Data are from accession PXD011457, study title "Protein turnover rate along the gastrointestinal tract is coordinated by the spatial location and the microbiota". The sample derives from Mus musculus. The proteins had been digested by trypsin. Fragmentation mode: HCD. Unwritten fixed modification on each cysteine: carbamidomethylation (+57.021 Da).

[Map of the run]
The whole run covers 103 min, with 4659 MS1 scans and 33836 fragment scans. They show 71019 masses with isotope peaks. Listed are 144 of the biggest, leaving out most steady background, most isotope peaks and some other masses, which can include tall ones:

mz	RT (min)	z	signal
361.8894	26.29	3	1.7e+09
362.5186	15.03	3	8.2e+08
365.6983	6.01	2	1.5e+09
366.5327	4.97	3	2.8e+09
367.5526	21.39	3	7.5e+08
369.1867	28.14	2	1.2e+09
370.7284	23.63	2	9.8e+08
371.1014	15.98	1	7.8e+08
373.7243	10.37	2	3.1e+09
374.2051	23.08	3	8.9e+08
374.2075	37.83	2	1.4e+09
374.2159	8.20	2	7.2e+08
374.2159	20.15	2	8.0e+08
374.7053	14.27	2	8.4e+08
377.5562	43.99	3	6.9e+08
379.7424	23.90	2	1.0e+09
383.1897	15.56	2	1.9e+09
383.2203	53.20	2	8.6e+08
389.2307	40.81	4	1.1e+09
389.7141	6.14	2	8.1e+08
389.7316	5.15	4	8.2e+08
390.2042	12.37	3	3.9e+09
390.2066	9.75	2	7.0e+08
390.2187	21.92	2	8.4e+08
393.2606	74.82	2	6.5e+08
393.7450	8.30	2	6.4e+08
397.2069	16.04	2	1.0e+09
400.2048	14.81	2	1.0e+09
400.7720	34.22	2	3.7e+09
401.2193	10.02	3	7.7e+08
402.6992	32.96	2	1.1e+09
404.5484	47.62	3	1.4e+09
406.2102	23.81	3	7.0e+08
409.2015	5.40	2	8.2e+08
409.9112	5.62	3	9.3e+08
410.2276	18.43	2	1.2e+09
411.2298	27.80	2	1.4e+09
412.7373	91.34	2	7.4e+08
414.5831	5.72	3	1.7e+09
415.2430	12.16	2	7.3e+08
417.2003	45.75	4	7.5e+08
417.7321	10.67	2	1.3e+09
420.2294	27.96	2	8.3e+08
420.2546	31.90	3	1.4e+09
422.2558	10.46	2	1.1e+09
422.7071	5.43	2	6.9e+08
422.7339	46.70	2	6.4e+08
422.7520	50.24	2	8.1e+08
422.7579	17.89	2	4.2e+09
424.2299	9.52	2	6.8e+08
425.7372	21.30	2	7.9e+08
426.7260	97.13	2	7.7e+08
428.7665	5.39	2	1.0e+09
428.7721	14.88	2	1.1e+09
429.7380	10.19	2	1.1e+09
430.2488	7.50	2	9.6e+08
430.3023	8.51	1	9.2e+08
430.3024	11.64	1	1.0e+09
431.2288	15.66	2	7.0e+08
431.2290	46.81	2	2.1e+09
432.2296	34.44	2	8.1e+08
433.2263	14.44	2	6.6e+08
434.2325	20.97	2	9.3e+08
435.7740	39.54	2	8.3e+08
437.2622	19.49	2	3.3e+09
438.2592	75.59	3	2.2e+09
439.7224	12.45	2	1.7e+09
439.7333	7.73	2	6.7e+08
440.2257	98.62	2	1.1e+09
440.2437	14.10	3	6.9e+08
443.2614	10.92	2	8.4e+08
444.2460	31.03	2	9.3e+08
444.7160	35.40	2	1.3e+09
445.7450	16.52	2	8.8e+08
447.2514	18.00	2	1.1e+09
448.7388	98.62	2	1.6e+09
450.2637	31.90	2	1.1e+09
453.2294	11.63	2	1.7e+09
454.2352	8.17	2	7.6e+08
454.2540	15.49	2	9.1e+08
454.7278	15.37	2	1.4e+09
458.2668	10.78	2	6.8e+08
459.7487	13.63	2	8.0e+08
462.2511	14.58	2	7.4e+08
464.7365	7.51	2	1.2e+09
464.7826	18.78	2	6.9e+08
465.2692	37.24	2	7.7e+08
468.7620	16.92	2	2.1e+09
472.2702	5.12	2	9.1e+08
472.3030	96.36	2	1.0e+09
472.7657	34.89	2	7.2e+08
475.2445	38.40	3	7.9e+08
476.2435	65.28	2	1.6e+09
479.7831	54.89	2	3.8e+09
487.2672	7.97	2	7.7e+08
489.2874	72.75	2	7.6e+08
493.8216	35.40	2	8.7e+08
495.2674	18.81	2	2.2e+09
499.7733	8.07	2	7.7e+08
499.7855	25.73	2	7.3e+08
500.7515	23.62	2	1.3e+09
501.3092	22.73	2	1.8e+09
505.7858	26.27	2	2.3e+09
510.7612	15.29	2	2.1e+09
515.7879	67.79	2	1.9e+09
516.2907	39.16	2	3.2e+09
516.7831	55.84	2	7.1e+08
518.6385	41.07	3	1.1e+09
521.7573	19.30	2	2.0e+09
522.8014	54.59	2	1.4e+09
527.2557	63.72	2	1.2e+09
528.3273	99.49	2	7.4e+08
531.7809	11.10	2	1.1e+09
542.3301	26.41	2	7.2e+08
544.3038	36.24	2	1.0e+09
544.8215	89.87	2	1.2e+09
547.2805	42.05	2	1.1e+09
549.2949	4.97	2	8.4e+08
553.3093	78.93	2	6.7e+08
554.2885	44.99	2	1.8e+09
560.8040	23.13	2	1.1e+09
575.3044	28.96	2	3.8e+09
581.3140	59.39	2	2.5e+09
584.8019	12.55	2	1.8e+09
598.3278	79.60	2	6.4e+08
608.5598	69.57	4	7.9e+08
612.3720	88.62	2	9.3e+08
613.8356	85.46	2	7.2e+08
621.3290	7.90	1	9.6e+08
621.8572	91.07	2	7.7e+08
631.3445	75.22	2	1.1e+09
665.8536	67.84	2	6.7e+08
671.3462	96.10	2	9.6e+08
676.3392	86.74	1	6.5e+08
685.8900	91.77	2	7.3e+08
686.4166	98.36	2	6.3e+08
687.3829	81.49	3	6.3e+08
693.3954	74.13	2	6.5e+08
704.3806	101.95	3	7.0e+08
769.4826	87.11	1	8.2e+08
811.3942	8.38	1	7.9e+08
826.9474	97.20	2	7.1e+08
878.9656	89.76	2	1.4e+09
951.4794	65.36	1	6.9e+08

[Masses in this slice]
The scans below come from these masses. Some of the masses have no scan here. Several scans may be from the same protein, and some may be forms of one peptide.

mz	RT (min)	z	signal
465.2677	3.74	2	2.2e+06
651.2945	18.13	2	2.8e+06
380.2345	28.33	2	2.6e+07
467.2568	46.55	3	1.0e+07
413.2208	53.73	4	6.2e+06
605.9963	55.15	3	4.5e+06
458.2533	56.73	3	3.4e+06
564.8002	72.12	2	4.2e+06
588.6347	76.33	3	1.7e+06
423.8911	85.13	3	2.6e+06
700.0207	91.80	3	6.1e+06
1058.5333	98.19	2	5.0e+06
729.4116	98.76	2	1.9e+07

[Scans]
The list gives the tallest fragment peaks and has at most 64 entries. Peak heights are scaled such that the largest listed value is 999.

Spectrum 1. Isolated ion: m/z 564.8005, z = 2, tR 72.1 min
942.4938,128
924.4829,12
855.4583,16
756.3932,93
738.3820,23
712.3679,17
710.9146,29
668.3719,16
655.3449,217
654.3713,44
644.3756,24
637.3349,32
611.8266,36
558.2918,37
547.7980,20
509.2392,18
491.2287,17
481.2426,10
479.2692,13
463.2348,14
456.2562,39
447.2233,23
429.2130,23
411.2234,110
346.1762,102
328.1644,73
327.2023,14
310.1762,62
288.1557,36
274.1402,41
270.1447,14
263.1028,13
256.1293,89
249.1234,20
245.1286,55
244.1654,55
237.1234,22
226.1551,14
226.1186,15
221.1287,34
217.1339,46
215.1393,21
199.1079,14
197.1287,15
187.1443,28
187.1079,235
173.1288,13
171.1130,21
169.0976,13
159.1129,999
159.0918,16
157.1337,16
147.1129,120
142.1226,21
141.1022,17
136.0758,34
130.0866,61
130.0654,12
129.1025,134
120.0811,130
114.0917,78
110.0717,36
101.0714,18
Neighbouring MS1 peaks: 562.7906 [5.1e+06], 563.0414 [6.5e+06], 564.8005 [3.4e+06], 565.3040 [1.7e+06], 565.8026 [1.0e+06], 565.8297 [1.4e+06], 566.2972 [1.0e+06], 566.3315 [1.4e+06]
Marked peaks:
147.1129 y1
310.1762 y2
411.2234 y3
558.2918 y4
655.3449 y5
756.3932 y6
855.4583 y7
942.4938 y8
187.1079 b2
274.1402 b3
129.1025 y1-H2O
130.0866 y1-NH3
637.3349 y5-H2O
738.3820 y6-H2O
924.4829 y8-H2O
463.2348 y8-NH3++
169.0976 b2-H2O
256.1293 b3-H2O
159.1129 a2
171.1130 internal-TP-CO
199.1079 internal-TP
217.1339 internal-PF-CO
221.1287 internal-FT-CO
245.1286 internal-PF
249.1234 internal-FT
270.1447 internal-SVT-H2O
288.1557 internal-SVT
328.1644 internal-TPF-H2O
346.1762 internal-TPF
447.2233 internal-TPFT
509.2392 internal-PFTY
120.0811 immonium F
136.0758 immonium Y
Peptide call: SVSVTPFTYK - high

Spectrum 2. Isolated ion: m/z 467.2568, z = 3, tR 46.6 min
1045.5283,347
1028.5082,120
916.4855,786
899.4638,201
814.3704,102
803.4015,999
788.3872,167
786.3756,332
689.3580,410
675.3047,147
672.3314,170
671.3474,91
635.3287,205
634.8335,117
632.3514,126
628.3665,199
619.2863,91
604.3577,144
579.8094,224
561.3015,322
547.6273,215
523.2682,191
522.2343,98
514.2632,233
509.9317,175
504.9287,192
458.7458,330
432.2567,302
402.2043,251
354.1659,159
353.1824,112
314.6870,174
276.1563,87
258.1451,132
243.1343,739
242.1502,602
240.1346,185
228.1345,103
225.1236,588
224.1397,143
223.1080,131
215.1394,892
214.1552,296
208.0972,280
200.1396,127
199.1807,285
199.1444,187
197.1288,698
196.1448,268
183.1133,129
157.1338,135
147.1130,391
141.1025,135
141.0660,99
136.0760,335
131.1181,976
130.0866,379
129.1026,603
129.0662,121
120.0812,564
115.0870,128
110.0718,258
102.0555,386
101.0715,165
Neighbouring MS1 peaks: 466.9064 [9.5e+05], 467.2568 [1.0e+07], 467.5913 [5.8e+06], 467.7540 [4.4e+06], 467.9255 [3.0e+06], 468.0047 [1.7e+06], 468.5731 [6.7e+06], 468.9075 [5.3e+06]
Marked peaks:
147.1130 y1
276.1563 y2
432.2567 y3
561.3015 y4
689.3580 y5
803.4015 y6
402.2043 y6++
916.4855 y7
458.7458 y7++
1045.5283 y8
523.2682 y8++
579.8094 y9++
242.1502 b2
129.1026 y1-H2O
130.0866 y1-NH3
258.1451 y2-H2O
671.3474 y5-H2O
672.3314 y5-NH3
786.3756 y6-NH3
899.4638 y7-NH3
1028.5082 y8-NH3
514.2632 y8-H2O++
634.8335 y10-H2O++
635.3287 y10-NH3++
224.1397 b2-H2O
225.1236 b2-NH3
214.1552 a2
200.1396 internal-LN-CO
215.1394 internal-LE-CO
228.1345 internal-LN
243.1343 internal-LE
101.0715 immonium Q
102.0555 immonium E
Peptide call: LQLELNQEREK - high

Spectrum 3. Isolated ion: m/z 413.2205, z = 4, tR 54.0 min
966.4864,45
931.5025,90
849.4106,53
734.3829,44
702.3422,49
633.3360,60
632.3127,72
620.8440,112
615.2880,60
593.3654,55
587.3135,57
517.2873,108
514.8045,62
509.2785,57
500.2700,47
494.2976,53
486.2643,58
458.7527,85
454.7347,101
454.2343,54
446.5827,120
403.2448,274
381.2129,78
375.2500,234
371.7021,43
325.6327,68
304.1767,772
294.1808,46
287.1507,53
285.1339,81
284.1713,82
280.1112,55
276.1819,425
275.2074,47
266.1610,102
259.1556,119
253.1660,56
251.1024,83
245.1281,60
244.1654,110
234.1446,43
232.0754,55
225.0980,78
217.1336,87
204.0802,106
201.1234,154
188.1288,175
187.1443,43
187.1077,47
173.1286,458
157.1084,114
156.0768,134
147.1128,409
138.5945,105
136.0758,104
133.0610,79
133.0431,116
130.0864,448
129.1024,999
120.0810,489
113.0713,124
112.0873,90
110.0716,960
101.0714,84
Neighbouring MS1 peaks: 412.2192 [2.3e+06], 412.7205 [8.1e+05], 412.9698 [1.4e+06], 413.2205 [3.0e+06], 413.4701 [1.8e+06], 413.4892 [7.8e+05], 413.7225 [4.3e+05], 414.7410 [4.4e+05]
Marked peaks: -
Peptide call: unknown

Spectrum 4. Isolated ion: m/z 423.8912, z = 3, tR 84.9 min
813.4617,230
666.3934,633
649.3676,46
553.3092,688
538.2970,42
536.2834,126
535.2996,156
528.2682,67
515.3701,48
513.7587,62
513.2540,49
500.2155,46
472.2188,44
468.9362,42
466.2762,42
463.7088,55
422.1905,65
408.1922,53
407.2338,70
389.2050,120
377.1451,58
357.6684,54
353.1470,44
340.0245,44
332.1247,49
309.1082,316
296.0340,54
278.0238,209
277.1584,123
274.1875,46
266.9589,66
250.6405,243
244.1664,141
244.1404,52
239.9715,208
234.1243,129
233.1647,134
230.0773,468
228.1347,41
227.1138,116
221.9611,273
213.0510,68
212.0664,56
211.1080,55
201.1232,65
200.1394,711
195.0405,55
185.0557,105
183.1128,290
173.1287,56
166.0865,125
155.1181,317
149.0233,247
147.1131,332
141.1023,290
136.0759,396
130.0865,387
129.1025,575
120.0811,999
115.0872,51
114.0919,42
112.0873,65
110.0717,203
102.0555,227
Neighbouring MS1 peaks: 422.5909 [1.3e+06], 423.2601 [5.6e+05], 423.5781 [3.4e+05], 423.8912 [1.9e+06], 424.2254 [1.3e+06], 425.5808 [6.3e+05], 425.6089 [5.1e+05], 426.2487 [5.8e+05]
Marked peaks:
147.1131 y1
466.2762 y3
553.3092 y4
277.1584 y4++
666.3934 y5
813.4617 y6
407.2338 y6++
228.1347 b2
129.1025 y1-H2O
130.0865 y1-NH3
535.2996 y4-H2O
536.2834 y4-NH3
649.3676 y5-NH3
513.2540 y8-NH3++
211.1080 b2-NH3
200.1394 a2
173.1287 internal-LS-CO
183.1128 internal-LS-H2O
201.1232 internal-LS
230.0773 internal-DN
244.1404 internal-SR
377.1451 internal-DNF
112.0873 immonium R-NH3
120.0811 immonium F
136.0759 immonium Y
513.7587 y8-NH3++ 13C
Peptide call: NIDNFLSRYK - high

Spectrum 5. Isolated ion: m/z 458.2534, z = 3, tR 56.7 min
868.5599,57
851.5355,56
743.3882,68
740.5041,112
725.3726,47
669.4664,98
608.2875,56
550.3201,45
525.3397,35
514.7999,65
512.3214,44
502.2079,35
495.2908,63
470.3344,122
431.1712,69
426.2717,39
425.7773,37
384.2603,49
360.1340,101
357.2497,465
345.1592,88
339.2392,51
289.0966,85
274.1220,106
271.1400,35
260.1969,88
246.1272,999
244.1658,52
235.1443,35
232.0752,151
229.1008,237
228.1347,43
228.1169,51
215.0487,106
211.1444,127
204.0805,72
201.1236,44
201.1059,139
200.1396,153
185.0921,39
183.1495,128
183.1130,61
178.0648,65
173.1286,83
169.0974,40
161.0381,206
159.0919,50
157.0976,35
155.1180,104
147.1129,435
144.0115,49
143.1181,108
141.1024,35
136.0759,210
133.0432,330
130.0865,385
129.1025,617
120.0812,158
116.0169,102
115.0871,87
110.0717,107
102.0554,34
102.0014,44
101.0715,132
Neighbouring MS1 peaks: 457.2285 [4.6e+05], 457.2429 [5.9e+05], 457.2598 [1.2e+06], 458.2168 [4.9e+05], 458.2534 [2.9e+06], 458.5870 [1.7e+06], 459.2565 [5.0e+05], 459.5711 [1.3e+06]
Marked peaks:
147.1129 y1
260.1969 y2
357.2497 y3
470.3344 y4
669.4664 y6
740.5041 y7
868.5599 y8
514.7999 y9++
550.3201 y10++
274.1220 b2
345.1592 b3
129.1025 y1-H2O
130.0865 y1-NH3
339.2392 y3-H2O
851.5355 y8-NH3
426.2717 y8-NH3++
133.0432 a1
246.1272 a2
183.1495 internal-LP-CO
200.1396 internal-AK
204.0805 internal-AC-CO
211.1444 internal-LP
232.0752 internal-AC
271.1400 internal-QAA
289.0966 internal-CQ
360.1340 internal-ACQ
384.2603 internal-AAKL
431.1712 internal-ACQA
101.0715 immonium Q
Peptide call: CIACQAAKLPLK - high

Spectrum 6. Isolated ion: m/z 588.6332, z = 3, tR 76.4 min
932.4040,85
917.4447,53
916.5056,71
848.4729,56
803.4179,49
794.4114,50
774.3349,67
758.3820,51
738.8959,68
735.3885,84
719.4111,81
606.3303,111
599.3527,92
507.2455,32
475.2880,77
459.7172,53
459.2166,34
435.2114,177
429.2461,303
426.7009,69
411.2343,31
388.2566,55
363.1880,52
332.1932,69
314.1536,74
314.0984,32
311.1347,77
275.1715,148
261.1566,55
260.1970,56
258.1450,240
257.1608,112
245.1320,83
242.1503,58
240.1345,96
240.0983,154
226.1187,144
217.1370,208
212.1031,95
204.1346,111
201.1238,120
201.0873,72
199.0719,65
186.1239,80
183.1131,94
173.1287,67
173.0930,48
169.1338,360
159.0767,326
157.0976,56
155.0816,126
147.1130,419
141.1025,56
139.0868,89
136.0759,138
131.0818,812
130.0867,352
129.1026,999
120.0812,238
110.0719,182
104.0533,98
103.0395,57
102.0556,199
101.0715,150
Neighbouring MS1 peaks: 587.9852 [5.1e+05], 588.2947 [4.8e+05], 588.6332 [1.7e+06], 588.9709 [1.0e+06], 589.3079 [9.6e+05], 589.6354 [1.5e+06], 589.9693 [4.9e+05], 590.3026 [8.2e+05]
Marked peaks:
147.1130 y1
275.1715 y2
388.2566 y3
475.2880 y4
606.3303 y5
719.4111 y6
738.8959 y13++
803.4179 y14++
159.0767 b2
932.4040 b9
129.1026 y1-H2O
130.0867 y1-NH3
257.1608 y2-H2O
258.1450 y2-NH3
794.4114 y14-H2O++
131.0818 a2
101.0715 immonium Q
102.0556 immonium E
104.0533 immonium M
Peptide call: SAESQGRSEILMSLQK - fairly high

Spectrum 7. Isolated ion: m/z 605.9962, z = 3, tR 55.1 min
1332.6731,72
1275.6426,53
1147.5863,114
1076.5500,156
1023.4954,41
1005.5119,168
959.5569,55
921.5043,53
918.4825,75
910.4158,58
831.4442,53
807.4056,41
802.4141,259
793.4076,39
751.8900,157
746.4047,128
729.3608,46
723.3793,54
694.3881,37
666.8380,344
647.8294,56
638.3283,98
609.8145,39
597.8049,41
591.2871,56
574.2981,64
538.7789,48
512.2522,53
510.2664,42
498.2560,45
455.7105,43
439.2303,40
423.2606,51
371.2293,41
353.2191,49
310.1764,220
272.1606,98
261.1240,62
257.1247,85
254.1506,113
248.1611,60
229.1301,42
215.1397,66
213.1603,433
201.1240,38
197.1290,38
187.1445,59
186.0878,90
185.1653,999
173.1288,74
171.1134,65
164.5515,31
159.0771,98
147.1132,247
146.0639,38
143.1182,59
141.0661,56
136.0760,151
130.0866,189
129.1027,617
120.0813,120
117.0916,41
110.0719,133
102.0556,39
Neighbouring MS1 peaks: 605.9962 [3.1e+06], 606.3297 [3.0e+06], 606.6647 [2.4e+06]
Marked peaks:
147.1132 y1
310.1764 y2
423.2606 y3
694.3881 y5
831.4442 y6
918.4825 y7
1005.5119 y8
1076.5500 y9
538.7789 y9++
1147.5863 y10
574.2981 y10++
609.8145 y11++
1275.6426 y12
638.3283 y12++
1332.6731 y13
666.8380 y13++
723.3793 y14++
751.8900 y15++
802.4141 y16++
213.1603 b2
371.2293 b4
129.1027 y1-H2O
130.0866 y1-NH3
793.4076 y16-H2O++
353.2191 b4-H2O
185.1653 a2
141.0661 internal-TG-H2O
143.1182 internal-GL-CO
159.0771 internal-TG
171.1134 internal-GL
186.0878 internal-GGA
187.1445 internal-LT-CO
197.1290 internal-LT-H2O
215.1397 internal-LT
254.1506 internal-LTG-H2O
257.1247 internal-GGAA
272.1606 internal-LTG
110.0719 immonium H
136.0760 immonium Y
Peptide call: VLTGLGGAAASSHRDIYK - high

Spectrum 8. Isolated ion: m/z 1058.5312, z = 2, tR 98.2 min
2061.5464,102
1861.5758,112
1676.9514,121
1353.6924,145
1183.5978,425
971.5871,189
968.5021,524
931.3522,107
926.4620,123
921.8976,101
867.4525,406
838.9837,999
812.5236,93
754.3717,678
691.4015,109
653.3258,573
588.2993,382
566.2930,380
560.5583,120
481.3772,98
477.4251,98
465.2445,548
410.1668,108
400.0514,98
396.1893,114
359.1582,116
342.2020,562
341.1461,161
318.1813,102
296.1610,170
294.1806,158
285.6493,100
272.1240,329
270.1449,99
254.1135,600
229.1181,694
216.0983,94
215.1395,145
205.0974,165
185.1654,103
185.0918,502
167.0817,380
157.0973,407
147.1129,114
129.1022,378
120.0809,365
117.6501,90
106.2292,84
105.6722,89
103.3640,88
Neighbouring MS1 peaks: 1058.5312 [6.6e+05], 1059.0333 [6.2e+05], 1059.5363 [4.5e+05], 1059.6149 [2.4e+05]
Marked peaks:
147.1129 y1
294.1806 y2
465.2445 y4
566.2930 y5
653.3258 y6
754.3717 y7
867.4525 y8
968.5021 y9
1183.5978 y11
1353.6924 y13
205.0974 b2
318.1813 b3
129.1022 y1-H2O
254.1135 internal-PSS-H2O
272.1240 internal-PSS
359.1582 internal-PSSS
120.0809 immonium F
Peptide call: FGIPSSSSGLSQTLTSTGNFK - high

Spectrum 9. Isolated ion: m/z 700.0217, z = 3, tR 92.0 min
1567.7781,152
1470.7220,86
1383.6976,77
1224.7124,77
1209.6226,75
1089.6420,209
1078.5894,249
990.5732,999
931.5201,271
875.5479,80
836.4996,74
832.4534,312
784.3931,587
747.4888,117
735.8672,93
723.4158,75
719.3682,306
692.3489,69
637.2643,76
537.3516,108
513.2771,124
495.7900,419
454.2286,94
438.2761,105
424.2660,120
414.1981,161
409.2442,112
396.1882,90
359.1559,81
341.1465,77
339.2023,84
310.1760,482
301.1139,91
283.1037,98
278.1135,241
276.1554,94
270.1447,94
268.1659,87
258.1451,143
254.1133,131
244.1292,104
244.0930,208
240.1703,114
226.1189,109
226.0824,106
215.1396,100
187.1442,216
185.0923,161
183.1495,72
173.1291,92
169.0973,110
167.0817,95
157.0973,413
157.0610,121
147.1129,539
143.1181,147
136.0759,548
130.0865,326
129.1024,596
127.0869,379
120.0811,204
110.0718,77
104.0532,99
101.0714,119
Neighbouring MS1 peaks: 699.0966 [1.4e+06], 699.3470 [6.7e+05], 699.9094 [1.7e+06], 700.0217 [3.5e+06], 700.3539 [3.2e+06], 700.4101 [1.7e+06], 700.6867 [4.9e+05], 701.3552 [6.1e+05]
Marked peaks:
147.1129 y1
276.1554 y2
719.3682 y6
832.4534 y7
931.5201 y8
1078.5894 y9
1209.6226 y10
1383.6976 y12
692.3489 y12++
1470.7220 y13
735.8672 y13++
1567.7781 y14
784.3931 y14++
157.0973 b2
244.1292 b3
130.0865 y1-NH3
258.1451 y2-H2O
226.1189 b3-H2O
129.1024 a2
167.0817 internal-PS-H2O
185.0923 internal-PS
359.1559 internal-PSSS
637.2643 internal-PSSSMF
104.0532 immonium M
120.0811 immonium F
Peptide call: VGSSSLPSSSMFVLGRTEEK - high

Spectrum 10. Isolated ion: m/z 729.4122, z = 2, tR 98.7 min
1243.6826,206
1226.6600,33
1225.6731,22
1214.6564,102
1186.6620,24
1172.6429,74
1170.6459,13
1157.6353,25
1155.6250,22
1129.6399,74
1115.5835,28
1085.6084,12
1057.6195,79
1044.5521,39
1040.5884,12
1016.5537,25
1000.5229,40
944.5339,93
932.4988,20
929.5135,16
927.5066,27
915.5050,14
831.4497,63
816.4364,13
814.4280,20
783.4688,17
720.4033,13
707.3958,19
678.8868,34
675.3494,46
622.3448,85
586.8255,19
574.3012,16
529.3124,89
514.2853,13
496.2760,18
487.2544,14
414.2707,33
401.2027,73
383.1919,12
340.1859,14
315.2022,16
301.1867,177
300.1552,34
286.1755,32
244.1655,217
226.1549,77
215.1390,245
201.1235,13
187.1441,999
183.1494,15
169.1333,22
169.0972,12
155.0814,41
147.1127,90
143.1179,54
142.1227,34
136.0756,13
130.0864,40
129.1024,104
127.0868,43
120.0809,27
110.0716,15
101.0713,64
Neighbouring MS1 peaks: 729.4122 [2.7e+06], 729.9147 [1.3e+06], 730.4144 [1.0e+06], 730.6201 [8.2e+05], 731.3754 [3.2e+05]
Marked peaks:
147.1127 y1
244.1655 y2
301.1867 y3
414.2707 y4
574.3012 y5
675.3494 y6
831.4497 y7
944.5339 y8
1057.6195 y9
529.3124 y9++
1172.6429 y10
586.8255 y10++
1243.6826 y11
622.3448 y11++
678.8868 y12++
215.1390 b2
286.1755 b3
401.2027 b4
514.2853 b5
783.4688 b7
1044.5521 b9
1157.6353 b10
1214.6564 b11
129.1024 y1-H2O
130.0864 y1-NH3
226.1549 y2-H2O
814.4280 y7-NH3
927.5066 y8-NH3
1040.5884 y9-NH3
1155.6250 y10-NH3
1225.6731 y11-H2O
1226.6600 y11-NH3
383.1919 b4-H2O
496.2760 b5-H2O
187.1441 a2
1016.5537 a9
1129.6399 a10
1186.6620 a11
720.4033 precursor-H2O++
127.0868 internal-GP-CO
155.0814 internal-GP
300.1552 internal-IAD
Peptide call: TIADIIRTCLGPK - high

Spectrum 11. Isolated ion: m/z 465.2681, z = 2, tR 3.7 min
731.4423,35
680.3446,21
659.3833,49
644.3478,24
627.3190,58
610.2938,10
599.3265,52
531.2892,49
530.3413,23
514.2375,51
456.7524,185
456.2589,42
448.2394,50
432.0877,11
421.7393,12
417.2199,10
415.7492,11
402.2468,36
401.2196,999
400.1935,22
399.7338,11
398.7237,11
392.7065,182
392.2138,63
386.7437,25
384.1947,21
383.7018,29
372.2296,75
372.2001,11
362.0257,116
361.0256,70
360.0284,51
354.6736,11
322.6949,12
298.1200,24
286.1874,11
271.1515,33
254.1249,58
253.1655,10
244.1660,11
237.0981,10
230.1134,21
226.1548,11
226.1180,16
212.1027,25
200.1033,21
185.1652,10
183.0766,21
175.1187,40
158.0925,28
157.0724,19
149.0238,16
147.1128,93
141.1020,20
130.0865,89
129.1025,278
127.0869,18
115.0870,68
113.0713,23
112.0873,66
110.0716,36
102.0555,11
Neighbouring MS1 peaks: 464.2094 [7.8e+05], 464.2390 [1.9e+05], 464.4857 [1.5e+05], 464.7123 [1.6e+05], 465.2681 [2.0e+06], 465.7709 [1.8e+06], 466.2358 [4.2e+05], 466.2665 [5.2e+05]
Marked peaks:
147.1128 y1
530.3413 y4
659.3833 y5
271.1515 b2
400.1935 b3
514.2375 b4
627.3190 b5
392.2138 b6++
129.1025 y1-H2O
130.0865 y1-NH3
286.1874 y2-NH3
399.7338 y6-NH3++
254.1249 b2-NH3
610.2938 b5-NH3
383.7018 b6-NH3++
372.2001 a3
599.3265 a5
456.2589 precursor-H2O++
456.7524 precursor-NH3++
102.0555 immonium E
112.0873 immonium R-NH3
Peptide call: NRENLRK - high

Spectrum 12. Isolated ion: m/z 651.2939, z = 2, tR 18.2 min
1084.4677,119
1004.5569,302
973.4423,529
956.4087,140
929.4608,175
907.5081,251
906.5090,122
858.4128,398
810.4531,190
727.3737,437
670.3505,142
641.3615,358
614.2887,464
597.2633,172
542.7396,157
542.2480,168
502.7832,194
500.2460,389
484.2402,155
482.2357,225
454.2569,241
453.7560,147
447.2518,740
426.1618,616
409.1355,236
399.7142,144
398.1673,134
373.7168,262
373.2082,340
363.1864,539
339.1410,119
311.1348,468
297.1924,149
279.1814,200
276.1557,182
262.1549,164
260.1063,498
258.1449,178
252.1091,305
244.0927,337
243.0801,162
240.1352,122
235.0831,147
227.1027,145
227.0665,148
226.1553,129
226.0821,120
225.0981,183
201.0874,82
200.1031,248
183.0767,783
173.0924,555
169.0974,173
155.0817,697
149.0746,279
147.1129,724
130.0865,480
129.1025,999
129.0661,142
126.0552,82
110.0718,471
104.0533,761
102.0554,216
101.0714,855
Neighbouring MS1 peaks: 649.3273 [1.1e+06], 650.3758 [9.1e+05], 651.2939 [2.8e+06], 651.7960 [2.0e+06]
Marked peaks:
147.1129 y1
276.1557 y2
363.1864 y3
500.2460 y4
614.2887 y5
727.3737 y6
858.4128 y7
973.4423 y8
201.0874 b2
129.1025 y1-H2O
130.0865 y1-NH3
258.1449 y2-H2O
482.2357 y4-H2O
597.2633 y5-NH3
956.4087 y8-NH3
1084.4677 y9-NH3
542.2480 y9-H2O++
542.7396 y9-NH3++
183.0767 b2-H2O
311.1348 b3-H2O
426.1618 b4-H2O
102.0554 a1
173.0924 a2
200.1031 internal-AQ
225.0981 internal-HS
244.0927 internal-QD
252.1091 internal-NH
339.1410 internal-NHS
101.0714 immonium Q
104.0533 immonium M
110.0718 immonium H
Peptide call: EAQDMLNHSEK - high

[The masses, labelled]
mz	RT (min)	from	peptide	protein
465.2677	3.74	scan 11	NRENLRK	Rock1
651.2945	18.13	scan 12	EAQDMLNHSEK	Rock1
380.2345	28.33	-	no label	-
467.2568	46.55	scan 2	LQLELNQEREK	Rock1
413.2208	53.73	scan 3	no label	-
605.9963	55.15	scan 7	VLTGLGGAAASSHRDIYK	Heatr5b
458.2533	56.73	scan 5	CIACQAAKLPLK	Nup153
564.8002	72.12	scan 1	SVSVTPFTYK	Nup153
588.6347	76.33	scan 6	SAESQGRSEILMSLQK	Heatr5b
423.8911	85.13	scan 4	NIDNFLSRYK	Rock1
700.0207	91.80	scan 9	VGSSSLPSSSMFVLGRTEEK	Nup153
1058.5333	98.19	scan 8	FGIPSSSSGLSQTLTSTGNFK	Nup153
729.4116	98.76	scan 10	TIADIIRTCLGPK	Cct3

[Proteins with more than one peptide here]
- Scans 1, 5, 8 and 9: 4 peptides of Nuclear pore complex protein Nup153 (Nup153, E9Q3G8). These scans cover residues 674-685, 894-914, 1046-1055 and 1076-1095 of its 1462 residues.
- Scans 2, 4, 11 and 12: 4 peptides of Rho-associated protein kinase 1 (Rock1, P70335). These scans cover residues 51-60, 654-664, 871-877 and 1037-1047 of its 1354 residues.
- Scans 6 and 7: 2 peptides of HEAT repeat-containing protein 5B (Heatr5b, Q8C547). These scans cover residues 147-180 of its 2070 residues.